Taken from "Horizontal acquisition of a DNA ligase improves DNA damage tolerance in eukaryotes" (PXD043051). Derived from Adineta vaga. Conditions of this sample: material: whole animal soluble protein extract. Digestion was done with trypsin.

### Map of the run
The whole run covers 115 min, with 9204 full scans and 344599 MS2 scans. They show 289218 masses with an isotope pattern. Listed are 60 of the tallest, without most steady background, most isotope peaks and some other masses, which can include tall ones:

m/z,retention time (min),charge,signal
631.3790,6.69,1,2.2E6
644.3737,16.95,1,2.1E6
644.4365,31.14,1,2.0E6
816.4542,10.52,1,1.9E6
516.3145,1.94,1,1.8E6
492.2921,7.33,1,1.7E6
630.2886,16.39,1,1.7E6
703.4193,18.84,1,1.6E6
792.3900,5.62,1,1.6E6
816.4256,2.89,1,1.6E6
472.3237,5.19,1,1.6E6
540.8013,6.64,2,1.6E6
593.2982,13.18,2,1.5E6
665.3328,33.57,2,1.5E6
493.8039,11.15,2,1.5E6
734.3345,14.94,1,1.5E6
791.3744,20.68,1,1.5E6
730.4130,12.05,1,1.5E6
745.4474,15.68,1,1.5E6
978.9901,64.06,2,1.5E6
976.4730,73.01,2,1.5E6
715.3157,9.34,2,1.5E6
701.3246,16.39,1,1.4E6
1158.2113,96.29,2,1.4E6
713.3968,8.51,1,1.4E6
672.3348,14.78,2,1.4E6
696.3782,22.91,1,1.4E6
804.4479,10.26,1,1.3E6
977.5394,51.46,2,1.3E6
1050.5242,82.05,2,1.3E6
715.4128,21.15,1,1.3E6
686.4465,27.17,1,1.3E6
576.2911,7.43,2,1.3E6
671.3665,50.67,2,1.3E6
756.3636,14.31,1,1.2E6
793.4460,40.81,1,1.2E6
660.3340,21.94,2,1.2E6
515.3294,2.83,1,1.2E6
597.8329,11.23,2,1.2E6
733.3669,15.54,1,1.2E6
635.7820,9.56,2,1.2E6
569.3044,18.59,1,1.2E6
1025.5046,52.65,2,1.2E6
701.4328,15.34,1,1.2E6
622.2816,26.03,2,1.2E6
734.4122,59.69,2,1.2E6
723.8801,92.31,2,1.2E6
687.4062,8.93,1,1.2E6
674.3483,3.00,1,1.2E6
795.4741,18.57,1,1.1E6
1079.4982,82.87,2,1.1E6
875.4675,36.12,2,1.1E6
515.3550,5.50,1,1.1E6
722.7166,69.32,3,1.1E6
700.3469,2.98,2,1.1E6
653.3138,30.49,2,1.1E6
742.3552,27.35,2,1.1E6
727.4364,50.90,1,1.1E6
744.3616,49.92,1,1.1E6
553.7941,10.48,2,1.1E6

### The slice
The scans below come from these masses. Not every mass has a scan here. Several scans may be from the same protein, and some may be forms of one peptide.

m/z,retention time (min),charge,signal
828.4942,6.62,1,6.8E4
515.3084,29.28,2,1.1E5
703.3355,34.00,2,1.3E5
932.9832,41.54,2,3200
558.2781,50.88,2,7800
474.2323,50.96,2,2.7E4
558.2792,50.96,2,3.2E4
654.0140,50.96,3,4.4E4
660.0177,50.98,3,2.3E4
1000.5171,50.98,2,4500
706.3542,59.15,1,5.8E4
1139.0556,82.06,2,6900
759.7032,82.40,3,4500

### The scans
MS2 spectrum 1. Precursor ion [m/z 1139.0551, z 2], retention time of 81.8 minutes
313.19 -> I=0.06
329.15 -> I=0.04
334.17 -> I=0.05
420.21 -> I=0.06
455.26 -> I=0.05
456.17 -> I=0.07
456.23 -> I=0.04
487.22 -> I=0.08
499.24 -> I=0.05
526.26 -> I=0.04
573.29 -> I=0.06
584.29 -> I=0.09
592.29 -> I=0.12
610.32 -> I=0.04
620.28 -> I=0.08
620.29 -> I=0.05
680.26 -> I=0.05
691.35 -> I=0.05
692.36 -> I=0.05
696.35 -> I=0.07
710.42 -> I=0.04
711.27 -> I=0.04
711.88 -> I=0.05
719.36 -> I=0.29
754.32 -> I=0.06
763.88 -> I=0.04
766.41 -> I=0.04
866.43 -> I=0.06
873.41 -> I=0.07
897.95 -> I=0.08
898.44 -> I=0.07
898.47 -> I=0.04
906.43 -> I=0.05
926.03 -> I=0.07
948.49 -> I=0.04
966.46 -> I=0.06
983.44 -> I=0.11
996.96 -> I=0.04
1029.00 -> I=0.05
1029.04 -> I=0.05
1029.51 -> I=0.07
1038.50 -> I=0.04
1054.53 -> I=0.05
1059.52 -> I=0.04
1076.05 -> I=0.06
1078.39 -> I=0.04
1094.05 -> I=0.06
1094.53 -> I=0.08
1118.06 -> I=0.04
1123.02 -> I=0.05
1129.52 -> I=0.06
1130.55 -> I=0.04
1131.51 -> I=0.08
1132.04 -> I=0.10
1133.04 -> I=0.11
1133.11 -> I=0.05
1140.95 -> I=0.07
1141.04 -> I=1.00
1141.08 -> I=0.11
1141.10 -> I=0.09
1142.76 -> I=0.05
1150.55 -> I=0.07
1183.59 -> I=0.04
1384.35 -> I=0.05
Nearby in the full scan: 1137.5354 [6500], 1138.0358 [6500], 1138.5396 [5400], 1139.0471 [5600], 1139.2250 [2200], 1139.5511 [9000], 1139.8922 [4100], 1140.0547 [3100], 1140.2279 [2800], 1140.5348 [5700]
Fragment ions: 420.21 (y3 +MNR), 696.35 (y5 +IY), 1054.53 (y9), 1183.59 (y10 +E), 592.29 (y10 2+), 897.95 (y15 2+), 1029.00 (y17 2+ +YV), 620.28 (b5), 719.36 (b6 +V), 866.43 (b7 +F), 1094.53 (b9 +DI), 1130.55 (precursor-NH3 2+)
Top hit: YGYVHVFDIESGTLIYMNR
Estimated probability: 50%
Alternatives: YGYVHVFDIESGTLLYMNR, 50%
The I/L forms fit the peaks equally well.
Source protein: Clathrin heavy chain (IZO911_LOCUS37828, A0A818KBX3, Adineta steineri)

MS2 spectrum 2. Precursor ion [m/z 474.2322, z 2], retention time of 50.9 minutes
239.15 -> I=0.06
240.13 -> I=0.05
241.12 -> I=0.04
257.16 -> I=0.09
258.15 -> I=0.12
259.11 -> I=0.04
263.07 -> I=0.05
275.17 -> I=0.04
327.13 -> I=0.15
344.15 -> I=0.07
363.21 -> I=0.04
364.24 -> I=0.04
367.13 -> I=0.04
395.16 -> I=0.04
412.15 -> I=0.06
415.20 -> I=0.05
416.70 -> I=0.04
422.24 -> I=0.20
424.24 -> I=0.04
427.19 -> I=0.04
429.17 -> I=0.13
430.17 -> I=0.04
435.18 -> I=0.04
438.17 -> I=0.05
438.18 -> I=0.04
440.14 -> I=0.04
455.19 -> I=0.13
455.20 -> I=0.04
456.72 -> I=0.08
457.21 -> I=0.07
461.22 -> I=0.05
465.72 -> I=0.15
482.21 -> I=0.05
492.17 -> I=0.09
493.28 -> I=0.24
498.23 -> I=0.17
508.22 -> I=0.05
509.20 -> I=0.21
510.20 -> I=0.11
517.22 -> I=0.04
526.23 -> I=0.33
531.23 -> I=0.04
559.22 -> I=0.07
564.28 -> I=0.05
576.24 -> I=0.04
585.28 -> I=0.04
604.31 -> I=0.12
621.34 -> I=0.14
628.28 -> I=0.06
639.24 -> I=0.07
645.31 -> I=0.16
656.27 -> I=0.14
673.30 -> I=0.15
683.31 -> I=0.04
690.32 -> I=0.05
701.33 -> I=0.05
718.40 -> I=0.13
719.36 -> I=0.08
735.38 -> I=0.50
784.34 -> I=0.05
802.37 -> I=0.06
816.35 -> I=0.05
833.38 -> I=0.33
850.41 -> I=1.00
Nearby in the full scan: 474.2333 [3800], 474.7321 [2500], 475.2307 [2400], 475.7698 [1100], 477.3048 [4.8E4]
Fragment ions: 275.17 (y2 +QK), 422.24 (y3 +F), 493.28 (y4 +A), 621.34 (y5 +Q), 735.38 (y6 +N), 850.41 (y7 +D), 327.13 (b3 +PDN), 455.19 (b4 +Q), 526.23 (b5 +A), 673.30 (b6 +F), 257.16 (y2-H2O), 258.15 (y2-NH3), 604.31 (y5-NH3), 833.38 (y7-NH3), 416.70 (y7-H2O 2+), 438.17 (b4-NH3), 508.22 (b5-H2O), 509.20 (b5-NH3), 656.27 (b6-NH3), 784.34 (b7-NH3), 427.19 (a4), 498.23 (a5), 645.31 (a6), 465.72 (precursor-NH3 2+), 429.17 (internal DNQA), 461.22 (internal NQAF)
Top hit: PDNQAFQK
Estimated probability: 99%
Source protein: Clathrin heavy chain (IZO911_LOCUS37828, A0A818KBX3, Adineta steineri)

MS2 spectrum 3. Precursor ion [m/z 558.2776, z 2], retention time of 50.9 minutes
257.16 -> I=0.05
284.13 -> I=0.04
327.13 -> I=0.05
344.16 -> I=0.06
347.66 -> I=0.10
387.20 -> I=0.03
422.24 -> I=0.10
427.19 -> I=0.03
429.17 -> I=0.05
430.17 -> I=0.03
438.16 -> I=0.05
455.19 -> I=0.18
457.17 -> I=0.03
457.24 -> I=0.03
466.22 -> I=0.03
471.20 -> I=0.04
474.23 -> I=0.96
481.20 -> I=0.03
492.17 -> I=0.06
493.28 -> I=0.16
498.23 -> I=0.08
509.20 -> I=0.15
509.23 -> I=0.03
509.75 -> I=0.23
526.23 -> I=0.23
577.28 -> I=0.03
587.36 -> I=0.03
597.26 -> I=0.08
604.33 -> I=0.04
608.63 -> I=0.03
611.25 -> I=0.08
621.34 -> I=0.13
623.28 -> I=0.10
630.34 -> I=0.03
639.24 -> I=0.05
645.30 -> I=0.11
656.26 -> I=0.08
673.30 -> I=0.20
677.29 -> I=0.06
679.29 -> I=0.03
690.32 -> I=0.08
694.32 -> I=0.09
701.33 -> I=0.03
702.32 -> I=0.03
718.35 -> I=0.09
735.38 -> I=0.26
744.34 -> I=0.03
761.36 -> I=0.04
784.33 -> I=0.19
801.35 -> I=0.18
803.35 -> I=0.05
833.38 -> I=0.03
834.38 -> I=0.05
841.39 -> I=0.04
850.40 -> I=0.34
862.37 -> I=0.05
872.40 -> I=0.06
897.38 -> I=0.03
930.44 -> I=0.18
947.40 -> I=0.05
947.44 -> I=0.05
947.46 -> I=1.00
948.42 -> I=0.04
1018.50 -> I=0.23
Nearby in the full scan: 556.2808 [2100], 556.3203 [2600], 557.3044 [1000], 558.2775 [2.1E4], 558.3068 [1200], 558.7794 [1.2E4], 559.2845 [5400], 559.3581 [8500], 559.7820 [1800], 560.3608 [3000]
Against scan 2, this peptide measures about 168.09 Da heavier. The two peak together, so the shorter may have broken off the longer in the ion source. Shared peaks include that scan's y3, y4, y5, y6 and y7. Shifted by that mass: scan 2's b4 to 623.28 (b6 here), b5 to 694.32 (b7 here), b6 to 841.39 (b8 here).
Fragment ions: 422.24 (y3 +FQK), 493.28 (y4 +A), 621.34 (y5 +Q), 735.38 (y6 +N), 850.40 (y7 +D), 947.46 (y8 +P), 474.23 (y8 2+), 1018.50 (y9 +A), 509.75 (y9 2+), 623.28 (b6), 694.32 (b7 +A), 841.39 (b8 +F), 257.16 (y2-H2O), 718.35 (y6-NH3), 833.38 (y7-NH3), 930.44 (y8-NH3), 677.29 (b7-NH3), 284.13 (internal APD), 327.13 (internal PDN), 429.17 (internal DNQA), 455.19 (internal PDNQ), 526.23 (internal PDNQA), 673.30 (internal PDNQAF)
Top hit: PAPDNQAFQK
Estimated probability: 99%
Source protein: Clathrin heavy chain (IZO911_LOCUS37828, A0A818KBX3, Adineta steineri)

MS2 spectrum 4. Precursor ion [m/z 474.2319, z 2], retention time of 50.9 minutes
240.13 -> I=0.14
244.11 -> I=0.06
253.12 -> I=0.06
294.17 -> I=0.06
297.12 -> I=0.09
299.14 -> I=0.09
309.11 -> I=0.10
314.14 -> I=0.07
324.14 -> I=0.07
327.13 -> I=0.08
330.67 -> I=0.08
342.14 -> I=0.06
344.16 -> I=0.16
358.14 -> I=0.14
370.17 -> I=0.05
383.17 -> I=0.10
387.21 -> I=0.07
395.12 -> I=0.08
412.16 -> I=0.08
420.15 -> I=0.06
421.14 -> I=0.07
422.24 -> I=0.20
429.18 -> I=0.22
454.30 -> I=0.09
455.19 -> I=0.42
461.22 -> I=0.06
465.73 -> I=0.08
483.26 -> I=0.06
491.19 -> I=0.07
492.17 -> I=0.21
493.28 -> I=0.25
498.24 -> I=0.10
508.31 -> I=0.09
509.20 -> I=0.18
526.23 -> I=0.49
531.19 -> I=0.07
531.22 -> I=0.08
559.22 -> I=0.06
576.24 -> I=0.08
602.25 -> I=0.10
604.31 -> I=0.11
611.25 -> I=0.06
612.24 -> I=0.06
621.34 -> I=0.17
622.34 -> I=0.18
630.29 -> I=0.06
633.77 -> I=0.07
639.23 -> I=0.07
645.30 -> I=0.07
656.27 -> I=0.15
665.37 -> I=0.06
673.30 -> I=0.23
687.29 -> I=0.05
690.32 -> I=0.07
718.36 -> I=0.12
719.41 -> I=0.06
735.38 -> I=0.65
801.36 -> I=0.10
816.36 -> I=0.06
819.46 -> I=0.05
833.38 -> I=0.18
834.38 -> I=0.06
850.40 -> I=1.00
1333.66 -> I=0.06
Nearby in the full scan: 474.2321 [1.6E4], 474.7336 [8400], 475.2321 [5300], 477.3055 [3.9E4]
The same precursor as scan 2 and at about the same time. Recurring here: that scan's b4, b5, b6, y3, y4, y5, y6 and y7.
Fragment ions: 422.24 (y3 +FQK), 493.28 (y4 +A), 621.34 (y5 +Q), 735.38 (y6 +N), 850.40 (y7 +D), 327.13 (b3 +PDN), 455.19 (b4 +Q), 526.23 (b5 +A), 673.30 (b6 +F), 801.36 (b7 +Q), 604.31 (y5-NH3), 718.36 (y6-NH3), 833.38 (y7-NH3), 509.20 (b5-NH3), 656.27 (b6-NH3), 299.14 (a3), 645.30 (a6), 429.18 (internal DNQA)
Top hit: PDNQAFQK
Estimated probability: 99%
Source protein: Clathrin heavy chain (IZO911_LOCUS37828, A0A818KBX3, Adineta steineri)

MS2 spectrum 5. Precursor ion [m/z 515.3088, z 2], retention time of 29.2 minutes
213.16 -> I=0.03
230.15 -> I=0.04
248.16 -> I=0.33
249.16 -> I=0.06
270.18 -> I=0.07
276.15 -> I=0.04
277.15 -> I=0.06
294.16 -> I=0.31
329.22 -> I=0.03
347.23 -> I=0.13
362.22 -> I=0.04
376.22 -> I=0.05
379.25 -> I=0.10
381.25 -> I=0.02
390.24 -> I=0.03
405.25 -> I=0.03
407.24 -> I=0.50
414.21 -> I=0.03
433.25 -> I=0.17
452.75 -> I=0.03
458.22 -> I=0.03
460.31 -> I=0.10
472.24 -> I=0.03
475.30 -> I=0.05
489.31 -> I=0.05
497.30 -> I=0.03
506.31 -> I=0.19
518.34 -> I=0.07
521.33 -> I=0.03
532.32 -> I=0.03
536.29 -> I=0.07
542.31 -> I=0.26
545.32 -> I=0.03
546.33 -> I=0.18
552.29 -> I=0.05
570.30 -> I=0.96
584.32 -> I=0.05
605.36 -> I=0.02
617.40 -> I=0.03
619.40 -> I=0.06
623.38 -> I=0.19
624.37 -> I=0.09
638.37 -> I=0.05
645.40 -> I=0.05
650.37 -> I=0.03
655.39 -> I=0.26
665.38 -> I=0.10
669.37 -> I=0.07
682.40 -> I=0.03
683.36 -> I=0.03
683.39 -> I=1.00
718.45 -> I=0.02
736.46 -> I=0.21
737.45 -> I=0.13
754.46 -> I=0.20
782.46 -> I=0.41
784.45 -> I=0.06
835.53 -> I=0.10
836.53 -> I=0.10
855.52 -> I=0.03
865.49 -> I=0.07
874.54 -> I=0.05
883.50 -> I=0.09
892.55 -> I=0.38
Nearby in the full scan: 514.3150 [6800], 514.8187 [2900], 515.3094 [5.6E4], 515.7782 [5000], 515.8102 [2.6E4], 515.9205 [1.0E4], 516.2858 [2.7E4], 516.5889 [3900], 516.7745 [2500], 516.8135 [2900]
Fragment ions: 248.16 (y2 +TK), 347.23 (y3 +V), 460.31 (y4 +L), 623.38 (y5 +Y), 736.46 (y6 +I), 835.53 (y7 +V), 892.55 (y8 +G), 294.16 (b3 +HGV), 407.24 (b4 +I), 570.30 (b5 +Y), 683.39 (b6 +L), 782.46 (b7 +V), 883.50 (b8 +T), 230.15 (y2-H2O), 329.22 (y3-H2O), 605.36 (y5-H2O), 718.45 (y6-H2O), 874.54 (y8-H2O), 276.15 (b3-H2O), 552.29 (b5-H2O), 665.38 (b6-H2O), 865.49 (b8-H2O), 433.25 (b8-H2O 2+), 379.25 (a4), 542.31 (a5), 655.39 (a6), 754.46 (a7), 506.31 (precursor-H2O 2+), 270.18 (internal GVI), 277.15 (internal IY), 376.22 (internal VIY), 390.24 (internal IYL), 489.31 (internal VIYL)
Top hit: HGVIYLVTK
Estimated probability: 99%
Source protein: Clathrin heavy chain (IZO911_LOCUS37828, A0A818KBX3, Adineta steineri)

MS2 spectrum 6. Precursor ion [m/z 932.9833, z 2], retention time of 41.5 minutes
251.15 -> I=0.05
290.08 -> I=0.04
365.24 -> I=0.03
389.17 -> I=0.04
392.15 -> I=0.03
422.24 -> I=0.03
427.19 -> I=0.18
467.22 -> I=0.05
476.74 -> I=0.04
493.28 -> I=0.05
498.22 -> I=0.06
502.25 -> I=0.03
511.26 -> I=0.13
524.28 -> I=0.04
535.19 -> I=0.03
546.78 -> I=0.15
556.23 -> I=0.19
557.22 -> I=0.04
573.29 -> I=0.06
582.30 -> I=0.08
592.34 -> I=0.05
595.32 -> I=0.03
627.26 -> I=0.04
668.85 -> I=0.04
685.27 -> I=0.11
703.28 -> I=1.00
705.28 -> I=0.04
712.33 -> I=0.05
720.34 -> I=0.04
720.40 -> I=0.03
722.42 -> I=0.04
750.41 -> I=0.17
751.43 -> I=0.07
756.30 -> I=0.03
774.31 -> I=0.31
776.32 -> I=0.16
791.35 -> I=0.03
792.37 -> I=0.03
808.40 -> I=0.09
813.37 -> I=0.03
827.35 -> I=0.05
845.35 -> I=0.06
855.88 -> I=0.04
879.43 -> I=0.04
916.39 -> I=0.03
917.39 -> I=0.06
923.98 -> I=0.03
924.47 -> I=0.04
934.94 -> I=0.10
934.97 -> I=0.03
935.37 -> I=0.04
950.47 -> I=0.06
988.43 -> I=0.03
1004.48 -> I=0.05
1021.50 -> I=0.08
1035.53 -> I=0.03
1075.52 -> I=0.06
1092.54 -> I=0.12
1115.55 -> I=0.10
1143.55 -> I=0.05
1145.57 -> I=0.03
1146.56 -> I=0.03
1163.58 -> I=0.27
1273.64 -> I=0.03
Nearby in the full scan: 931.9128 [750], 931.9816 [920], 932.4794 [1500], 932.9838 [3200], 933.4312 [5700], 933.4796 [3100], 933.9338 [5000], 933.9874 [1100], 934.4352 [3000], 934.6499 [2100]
Fragment ions: 422.24 (y3 +FQK), 1115.55 (y10), 1273.64 (y12 +GT), 251.15 (b2 +HI), 493.28 (b4 +IE), 592.34 (b5 +V), 750.41 (b7 +GT), 722.42 (a7), 923.98 (precursor-H2O 2+), 924.47 (precursor-NH3 2+)
Top hit: HIIEVGTPAPDNQAFQK
Estimated probability: 20%
Alternatives: HILEVGTPAPDNQAFQK, 10%; another sequence or form, 70%
The I/L forms fit the peaks equally well.
Source protein: Clathrin heavy chain (IZO911_LOCUS37828, A0A818KBX3, Adineta steineri), if the peptide is right

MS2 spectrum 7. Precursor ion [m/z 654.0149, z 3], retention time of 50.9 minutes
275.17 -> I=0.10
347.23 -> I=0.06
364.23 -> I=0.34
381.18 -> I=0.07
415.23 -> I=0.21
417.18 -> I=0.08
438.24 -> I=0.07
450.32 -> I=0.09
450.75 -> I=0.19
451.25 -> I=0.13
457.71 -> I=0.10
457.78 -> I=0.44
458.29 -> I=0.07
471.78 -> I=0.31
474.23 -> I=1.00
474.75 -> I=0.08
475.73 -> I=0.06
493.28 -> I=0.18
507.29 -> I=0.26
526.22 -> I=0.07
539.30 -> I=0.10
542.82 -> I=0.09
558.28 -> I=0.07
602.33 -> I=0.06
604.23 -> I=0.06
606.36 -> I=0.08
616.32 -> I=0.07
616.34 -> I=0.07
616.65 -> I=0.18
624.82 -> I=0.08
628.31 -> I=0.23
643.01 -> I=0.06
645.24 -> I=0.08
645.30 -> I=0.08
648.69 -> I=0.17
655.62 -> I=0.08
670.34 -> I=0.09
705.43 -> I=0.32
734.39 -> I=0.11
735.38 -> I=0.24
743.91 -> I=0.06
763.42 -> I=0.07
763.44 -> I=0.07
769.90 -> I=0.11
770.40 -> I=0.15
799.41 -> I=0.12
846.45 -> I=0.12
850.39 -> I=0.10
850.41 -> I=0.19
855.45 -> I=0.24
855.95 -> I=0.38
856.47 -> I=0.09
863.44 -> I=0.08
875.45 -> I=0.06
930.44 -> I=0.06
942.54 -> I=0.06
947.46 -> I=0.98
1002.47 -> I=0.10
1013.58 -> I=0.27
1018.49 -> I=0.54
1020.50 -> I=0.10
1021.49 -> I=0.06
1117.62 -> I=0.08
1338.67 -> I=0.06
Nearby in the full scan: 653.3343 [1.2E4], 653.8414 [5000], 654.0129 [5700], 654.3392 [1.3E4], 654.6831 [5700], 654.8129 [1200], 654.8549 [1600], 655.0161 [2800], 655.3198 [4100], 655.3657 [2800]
Compared with scan 3, the neutral mass is about 844.48 Da heavier. The two peak together, so the shorter may have broken off the longer in the ion source. The peaks in common include that scan's y4, y6, y7, y8, y8 2+ and y9.
Fragment ions: 275.17 (y2 +QK), 493.28 (y4 +AF), 735.38 (y6 +NQ), 850.41 (y7 +D), 947.46 (y8 +P), 474.23 (y8 2+), 1018.49 (y9 +A), 558.28 (y10 2+ +P), 628.31 (y12 2+ +GT(-h2o)), 855.45 (y16 2+), 616.32 (y17 3+ +H), 364.23 (b3 +LHI), 606.36 (b5 +IE), 705.43 (b6 +V), 942.54 (b9 +GT(-h2o)P), 471.78 (b9 2+), 1013.58 (b10 +A), 507.29 (b10 2+), 734.39 (b14 2+), 769.90 (b15 2+ +A), 930.44 (y8-NH3), 846.45 (y16-H2O 2+), 381.18 (internal PAPD), 770.40 (b15 2+ isotope), 855.95 (y16 2+ isotope)
Top hit: LHIIEVGT(-h2o)PAPDNQAFQK
Estimated probability: 60%
Alternatives: LHILEVGT(-h2o)PAPDNQAFQK, 25%
The I/L forms fit the peaks equally well.
Source protein: Clathrin heavy chain (IZO911_LOCUS37828, A0A818KBX3, Adineta steineri)

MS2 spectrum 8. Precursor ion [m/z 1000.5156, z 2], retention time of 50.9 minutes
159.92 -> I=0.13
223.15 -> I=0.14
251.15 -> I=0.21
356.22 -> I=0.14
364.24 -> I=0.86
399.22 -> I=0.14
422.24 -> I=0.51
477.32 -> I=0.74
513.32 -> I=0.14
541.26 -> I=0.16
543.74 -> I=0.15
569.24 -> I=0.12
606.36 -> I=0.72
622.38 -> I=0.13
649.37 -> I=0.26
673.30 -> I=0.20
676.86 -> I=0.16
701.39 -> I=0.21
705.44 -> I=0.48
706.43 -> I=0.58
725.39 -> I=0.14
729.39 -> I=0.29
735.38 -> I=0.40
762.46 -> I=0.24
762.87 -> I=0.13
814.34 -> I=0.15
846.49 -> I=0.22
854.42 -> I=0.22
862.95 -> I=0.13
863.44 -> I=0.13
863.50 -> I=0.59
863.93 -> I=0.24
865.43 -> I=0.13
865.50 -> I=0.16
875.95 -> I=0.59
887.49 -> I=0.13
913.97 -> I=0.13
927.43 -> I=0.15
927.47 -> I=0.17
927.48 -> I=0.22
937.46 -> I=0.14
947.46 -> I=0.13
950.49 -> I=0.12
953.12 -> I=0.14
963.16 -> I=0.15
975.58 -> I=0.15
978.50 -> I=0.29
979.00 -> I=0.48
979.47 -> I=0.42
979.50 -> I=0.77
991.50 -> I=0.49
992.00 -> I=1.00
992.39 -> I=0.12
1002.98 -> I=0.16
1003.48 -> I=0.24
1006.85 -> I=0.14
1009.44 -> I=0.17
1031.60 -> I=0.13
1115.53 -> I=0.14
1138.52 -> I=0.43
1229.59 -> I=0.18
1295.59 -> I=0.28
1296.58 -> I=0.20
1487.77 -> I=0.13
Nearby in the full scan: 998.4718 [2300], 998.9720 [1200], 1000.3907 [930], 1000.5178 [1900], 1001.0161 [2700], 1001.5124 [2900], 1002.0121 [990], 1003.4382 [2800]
Fragment ions: 422.24 (y3 +FQK), 735.38 (y6 +NQA), 1295.59 (y12), 251.15 (b2 +LH), 364.24 (b3 +I), 477.32 (b4 +I), 606.36 (b5 +E), 705.44 (b6 +V), 762.46 (b7 +G), 863.50 (b8 +T), 1031.60 (b10 +PA), 863.44 (b16 2+), 927.47 (b17 2+ +Q), 854.42 (b16-H2O 2+), 223.15 (a2), 991.50 (precursor-H2O 2+), 992.00 (precursor-NH3 2+), 356.22 (internal IIE), 863.93 (b16 2+ isotope)
Top hit: LHIIEVGTPAPDNQAFQK with a sodium ion in place of a proton (+21.982 Da) (unlocalised)
Estimated probability: 65%
Alternatives: LHILEVGTPAPDNQAFQK and a sodium ion in place of a proton (+21.982 Da), position not fixed by the fragments, 25%
The I/L forms fit the peaks equally well.
Source protein: Clathrin heavy chain (IZO911_LOCUS37828, A0A818KBX3, Adineta steineri)

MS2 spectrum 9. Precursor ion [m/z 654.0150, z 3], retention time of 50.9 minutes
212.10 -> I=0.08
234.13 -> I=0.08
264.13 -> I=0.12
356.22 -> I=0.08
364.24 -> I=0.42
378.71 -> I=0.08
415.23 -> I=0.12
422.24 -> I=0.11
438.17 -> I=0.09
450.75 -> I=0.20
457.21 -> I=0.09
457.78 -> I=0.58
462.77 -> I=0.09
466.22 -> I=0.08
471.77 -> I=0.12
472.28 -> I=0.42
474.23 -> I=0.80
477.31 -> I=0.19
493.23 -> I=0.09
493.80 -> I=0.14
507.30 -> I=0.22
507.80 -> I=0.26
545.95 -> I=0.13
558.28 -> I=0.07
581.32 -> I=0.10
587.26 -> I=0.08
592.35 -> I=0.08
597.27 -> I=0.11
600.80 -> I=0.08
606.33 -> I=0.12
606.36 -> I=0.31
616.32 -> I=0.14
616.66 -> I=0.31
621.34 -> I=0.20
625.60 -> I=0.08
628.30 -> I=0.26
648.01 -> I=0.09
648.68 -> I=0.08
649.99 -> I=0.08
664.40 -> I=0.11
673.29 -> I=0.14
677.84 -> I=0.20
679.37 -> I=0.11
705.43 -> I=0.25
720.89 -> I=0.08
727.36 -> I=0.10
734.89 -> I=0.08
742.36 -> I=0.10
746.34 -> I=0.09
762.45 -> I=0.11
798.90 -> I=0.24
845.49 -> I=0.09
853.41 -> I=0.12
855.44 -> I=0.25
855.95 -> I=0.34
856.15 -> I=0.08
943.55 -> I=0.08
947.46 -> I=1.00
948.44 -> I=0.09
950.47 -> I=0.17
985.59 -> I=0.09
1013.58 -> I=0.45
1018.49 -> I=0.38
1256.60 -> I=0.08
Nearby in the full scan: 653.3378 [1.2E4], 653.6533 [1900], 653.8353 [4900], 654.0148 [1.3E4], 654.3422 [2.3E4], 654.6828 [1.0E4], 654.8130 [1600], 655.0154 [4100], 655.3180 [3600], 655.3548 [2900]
Relative to scan 3, this peptide measures about 844.48 Da heavier. The two peak together, so the shorter may have broken off the longer in the ion source. Recurring here: scan 3's y3, y5, y8, y8 2+ and y9.
Fragment ions: 422.24 (y3 +FQK), 621.34 (y5 +QA), 947.46 (y8 +PDN), 474.23 (y8 2+), 1018.49 (y9 +A), 558.28 (y10 2+ +P), 628.30 (y12 2+ +GT(-h2o)), 677.84 (y13 2+ +V), 742.36 (y14 2+ +E), 798.90 (y15 2+ +I), 855.44 (y16 2+ +I), 616.32 (y17 3+ +H), 364.24 (b3 +LHI), 477.31 (b4 +I), 606.36 (b5 +E), 705.43 (b6 +V), 762.45 (b7 +G), 845.49 (b8 +T(-h2o)), 471.77 (b9 2+ +P), 1013.58 (b10 +A), 507.30 (b10 2+), 462.77 (b9-H2O 2+), 648.01 (precursor-H2O 3+), 673.29 (internal PDNQAF), 507.80 (b10 2+ isotope), 616.66 (y17 3+ isotope), 855.95 (y16 2+ isotope)
Top hit: LHIIEVGT(-h2o)PAPDNQAFQK
Estimated probability: 65%
Alternatives: LHILEVGT(-h2o)PAPDNQAFQK, 25%
The I/L forms fit the peaks equally well.
Source protein: Clathrin heavy chain (IZO911_LOCUS37828, A0A818KBX3, Adineta steineri)

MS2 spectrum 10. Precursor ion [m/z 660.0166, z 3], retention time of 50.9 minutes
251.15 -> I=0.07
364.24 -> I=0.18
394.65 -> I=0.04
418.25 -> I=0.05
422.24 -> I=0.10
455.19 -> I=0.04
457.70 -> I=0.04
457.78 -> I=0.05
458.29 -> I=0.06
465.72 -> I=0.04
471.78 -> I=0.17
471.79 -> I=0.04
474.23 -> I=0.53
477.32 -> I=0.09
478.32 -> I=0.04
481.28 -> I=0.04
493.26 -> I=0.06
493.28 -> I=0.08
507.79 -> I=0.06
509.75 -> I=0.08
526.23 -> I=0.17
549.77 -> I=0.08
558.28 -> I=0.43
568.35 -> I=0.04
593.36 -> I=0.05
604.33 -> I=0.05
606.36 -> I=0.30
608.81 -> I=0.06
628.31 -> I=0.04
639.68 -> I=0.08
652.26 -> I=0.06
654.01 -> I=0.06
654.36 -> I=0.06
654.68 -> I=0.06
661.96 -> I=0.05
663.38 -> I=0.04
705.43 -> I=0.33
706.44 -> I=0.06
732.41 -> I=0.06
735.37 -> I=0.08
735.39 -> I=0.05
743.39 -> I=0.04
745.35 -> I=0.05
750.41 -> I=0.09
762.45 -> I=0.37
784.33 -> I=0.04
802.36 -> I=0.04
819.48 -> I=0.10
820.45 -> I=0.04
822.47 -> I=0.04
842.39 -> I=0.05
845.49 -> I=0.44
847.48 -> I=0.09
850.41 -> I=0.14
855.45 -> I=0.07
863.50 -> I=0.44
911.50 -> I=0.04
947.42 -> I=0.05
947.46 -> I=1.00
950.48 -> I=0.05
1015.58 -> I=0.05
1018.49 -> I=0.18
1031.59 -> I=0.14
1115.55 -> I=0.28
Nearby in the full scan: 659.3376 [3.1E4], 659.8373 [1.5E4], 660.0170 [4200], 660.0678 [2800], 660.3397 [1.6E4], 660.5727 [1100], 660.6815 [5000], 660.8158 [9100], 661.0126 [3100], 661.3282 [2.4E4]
Against scan 3, this peptide measures about 862.49 Da heavier. The two peak together, so the shorter may have broken off the longer in the ion source. Recurring here: scan 3's y3, y4, y6, y7, y8, y8 2+, y9 and y9 2+.
Fragment ions: 422.24 (y3 +FQK), 493.28 (y4 +A), 735.37 (y6 +NQ), 850.41 (y7 +D), 947.46 (y8 +P), 474.23 (y8 2+), 1018.49 (y9 +A), 509.75 (y9 2+), 1115.55 (y10 +P), 558.28 (y10 2+), 608.81 (y11 2+ +T), 251.15 (b2 +LH), 364.24 (b3 +I), 477.32 (b4 +I), 606.36 (b5 +E), 705.43 (b6 +V), 762.45 (b7 +G), 863.50 (b8 +T), 1031.59 (b10 +PA), 743.39 (b14 2+), 465.72 (y8-NH3 2+), 549.77 (y10-NH3 2+), 628.31 (y12-H2O 2+), 855.45 (y16-H2O 2+), 845.49 (b8-H2O), 471.78 (b9-H2O 2+), 654.01 (precursor-H2O 3+), 526.23 (internal PDNQA)
Top hit: LHIIEVGTPAPDNQAFQK
Estimated probability: 65%
Alternatives: LHILEVGTPAPDNQAFQK, 35%
The I/L forms fit the peaks equally well.
Source protein: Clathrin heavy chain (IZO911_LOCUS37828, A0A818KBX3, Adineta steineri)

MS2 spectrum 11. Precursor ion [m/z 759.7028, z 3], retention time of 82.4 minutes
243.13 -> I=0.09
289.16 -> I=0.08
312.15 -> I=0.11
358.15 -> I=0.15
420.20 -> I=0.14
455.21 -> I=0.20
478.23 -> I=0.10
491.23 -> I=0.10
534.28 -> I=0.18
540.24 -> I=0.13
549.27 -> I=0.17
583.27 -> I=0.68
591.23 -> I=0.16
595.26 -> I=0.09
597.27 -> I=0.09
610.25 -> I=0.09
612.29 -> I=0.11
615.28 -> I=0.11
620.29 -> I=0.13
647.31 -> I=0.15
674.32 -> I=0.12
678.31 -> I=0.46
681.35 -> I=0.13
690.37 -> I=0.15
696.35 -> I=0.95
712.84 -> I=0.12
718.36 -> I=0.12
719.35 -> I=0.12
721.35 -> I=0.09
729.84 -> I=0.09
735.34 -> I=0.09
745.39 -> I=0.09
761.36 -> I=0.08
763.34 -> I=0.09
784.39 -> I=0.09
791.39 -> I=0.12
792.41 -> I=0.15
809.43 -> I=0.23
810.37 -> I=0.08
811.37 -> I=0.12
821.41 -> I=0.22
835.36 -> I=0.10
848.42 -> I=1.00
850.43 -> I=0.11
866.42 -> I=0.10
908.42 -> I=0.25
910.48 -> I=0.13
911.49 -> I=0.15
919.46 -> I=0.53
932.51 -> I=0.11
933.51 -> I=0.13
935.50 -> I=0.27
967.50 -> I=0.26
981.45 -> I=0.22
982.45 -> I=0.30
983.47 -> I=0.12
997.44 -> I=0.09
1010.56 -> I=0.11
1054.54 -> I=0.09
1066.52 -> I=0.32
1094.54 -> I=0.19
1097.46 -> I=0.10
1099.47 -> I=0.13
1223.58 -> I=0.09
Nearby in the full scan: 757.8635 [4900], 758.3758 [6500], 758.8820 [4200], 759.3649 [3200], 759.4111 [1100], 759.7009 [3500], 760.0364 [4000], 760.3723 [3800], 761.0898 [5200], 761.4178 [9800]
Fragment ions: 289.16 (y2 +NR), 420.20 (y3 +M), 583.27 (y4 +Y), 696.35 (y5 +I), 809.43 (y6 +L), 910.48 (y7 +T), 967.50 (y8 +G), 1054.54 (y9 +S), 620.29 (b5), 719.35 (b6 +V), 866.42 (b7 +F), 981.45 (b8 +D), 491.23 (b8 2+), 1094.54 (b9 +I), 1223.58 (b10 +E), 612.29 (b10 2+), 791.39 (b14 2+), 792.41 (y6-NH3), 848.42 (b7-H2O), 243.13 (internal IE), 911.49 (y7 isotope)
Top hit: YGYVHVFDIESGTLIYMNR
Estimated probability: 50%
Alternatives: YGYVHVFDIESGTLLYMNR, 50%
The I/L forms fit the peaks equally well.
Source protein: Clathrin heavy chain (IZO911_LOCUS37828, A0A818KBX3, Adineta steineri)

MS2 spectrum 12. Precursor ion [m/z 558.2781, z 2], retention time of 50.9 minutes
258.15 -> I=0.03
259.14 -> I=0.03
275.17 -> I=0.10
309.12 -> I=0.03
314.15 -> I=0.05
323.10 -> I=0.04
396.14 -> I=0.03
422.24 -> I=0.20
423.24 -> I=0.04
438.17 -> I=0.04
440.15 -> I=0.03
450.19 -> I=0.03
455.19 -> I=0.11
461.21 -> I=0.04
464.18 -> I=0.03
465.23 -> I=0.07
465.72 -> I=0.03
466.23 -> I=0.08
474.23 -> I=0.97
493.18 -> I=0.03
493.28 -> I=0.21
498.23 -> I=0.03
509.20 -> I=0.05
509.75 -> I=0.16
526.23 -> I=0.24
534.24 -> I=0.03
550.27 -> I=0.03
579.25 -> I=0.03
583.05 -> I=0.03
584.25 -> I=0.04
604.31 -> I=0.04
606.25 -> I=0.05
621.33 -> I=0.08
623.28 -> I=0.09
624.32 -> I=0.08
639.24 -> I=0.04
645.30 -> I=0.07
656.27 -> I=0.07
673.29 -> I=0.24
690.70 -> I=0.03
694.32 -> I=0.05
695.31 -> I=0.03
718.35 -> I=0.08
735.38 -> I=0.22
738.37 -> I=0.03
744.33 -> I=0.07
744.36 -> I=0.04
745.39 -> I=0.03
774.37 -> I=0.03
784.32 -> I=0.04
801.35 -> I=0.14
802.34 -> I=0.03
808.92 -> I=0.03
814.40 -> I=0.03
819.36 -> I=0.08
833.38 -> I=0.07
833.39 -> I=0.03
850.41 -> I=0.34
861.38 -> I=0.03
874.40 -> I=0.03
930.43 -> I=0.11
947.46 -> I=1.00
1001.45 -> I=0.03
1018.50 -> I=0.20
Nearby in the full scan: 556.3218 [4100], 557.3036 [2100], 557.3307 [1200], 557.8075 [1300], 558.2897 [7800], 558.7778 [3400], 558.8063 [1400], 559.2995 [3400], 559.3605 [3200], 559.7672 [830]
The same precursor as scan 3 and at about the same time. Shared peaks include scan 3's y4, y5, y6, y7, y8, y8 2+, y9 and y9 2+.
Fragment ions: 275.17 (y2 +QK), 422.24 (y3 +F), 493.28 (y4 +A), 621.33 (y5 +Q), 735.38 (y6 +N), 850.41 (y7 +D), 947.46 (y8 +P), 474.23 (y8 2+), 1018.50 (y9 +A), 509.75 (y9 2+), 623.28 (b6), 694.32 (b7 +A), 258.15 (y2-NH3), 604.31 (y5-NH3), 718.35 (y6-NH3), 833.38 (y7-NH3), 930.43 (y8-NH3), 465.23 (y8-H2O 2+), 465.72 (y8-NH3 2+), 606.25 (b6-NH3), 314.15 (internal NQA), 455.19 (internal PDNQ), 461.21 (internal NQAF), 526.23 (internal PDNQA), 673.29 (internal PDNQAF)
Top hit: PAPDNQAFQK
Estimated probability: 99%
Source protein: Clathrin heavy chain (IZO911_LOCUS37828, A0A818KBX3, Adineta steineri)

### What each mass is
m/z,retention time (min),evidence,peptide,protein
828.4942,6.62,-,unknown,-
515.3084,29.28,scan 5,HGVIYLVTK,Clathrin heavy chain (A0A818KBX3)
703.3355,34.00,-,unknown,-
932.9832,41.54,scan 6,HIIEVGTPAPDNQAFQK (only a guess),"Clathrin heavy chain (A0A818KBX3), if the peptide is right"
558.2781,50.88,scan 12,PAPDNQAFQK,Clathrin heavy chain (A0A818KBX3)
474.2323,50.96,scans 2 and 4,PDNQAFQK,Clathrin heavy chain (A0A818KBX3)
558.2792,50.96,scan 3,PAPDNQAFQK,Clathrin heavy chain (A0A818KBX3)
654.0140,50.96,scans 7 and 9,LHIIEVGT(-h2o)PAPDNQAFQK (I or L uncertain),Clathrin heavy chain (A0A818KBX3)
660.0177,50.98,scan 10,LHIIEVGTPAPDNQAFQK (I or L uncertain),Clathrin heavy chain (A0A818KBX3)
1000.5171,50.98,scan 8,"LHIIEVGTPAPDNQAFQK, carrying a sodium ion in place of a proton (+21.982 Da) at an undetermined site (I or L uncertain)",Clathrin heavy chain (A0A818KBX3)
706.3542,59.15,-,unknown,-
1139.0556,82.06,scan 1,YGYVHVFDIESGTLIYMNR (I or L uncertain),Clathrin heavy chain (A0A818KBX3)
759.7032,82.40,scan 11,YGYVHVFDIESGTLIYMNR (I or L uncertain),Clathrin heavy chain (A0A818KBX3)

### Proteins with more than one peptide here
- Scans 1, 2, 3, 4, 5, 7, 8, 9, 10, 11 and 12: 5 peptides of Clathrin heavy chain (IZO911_LOCUS37828, A0A818KBX3, Adineta steineri). These scans cover residues 228-245 and 270-297 of its 1672 residues. Scan 6 may belong here too.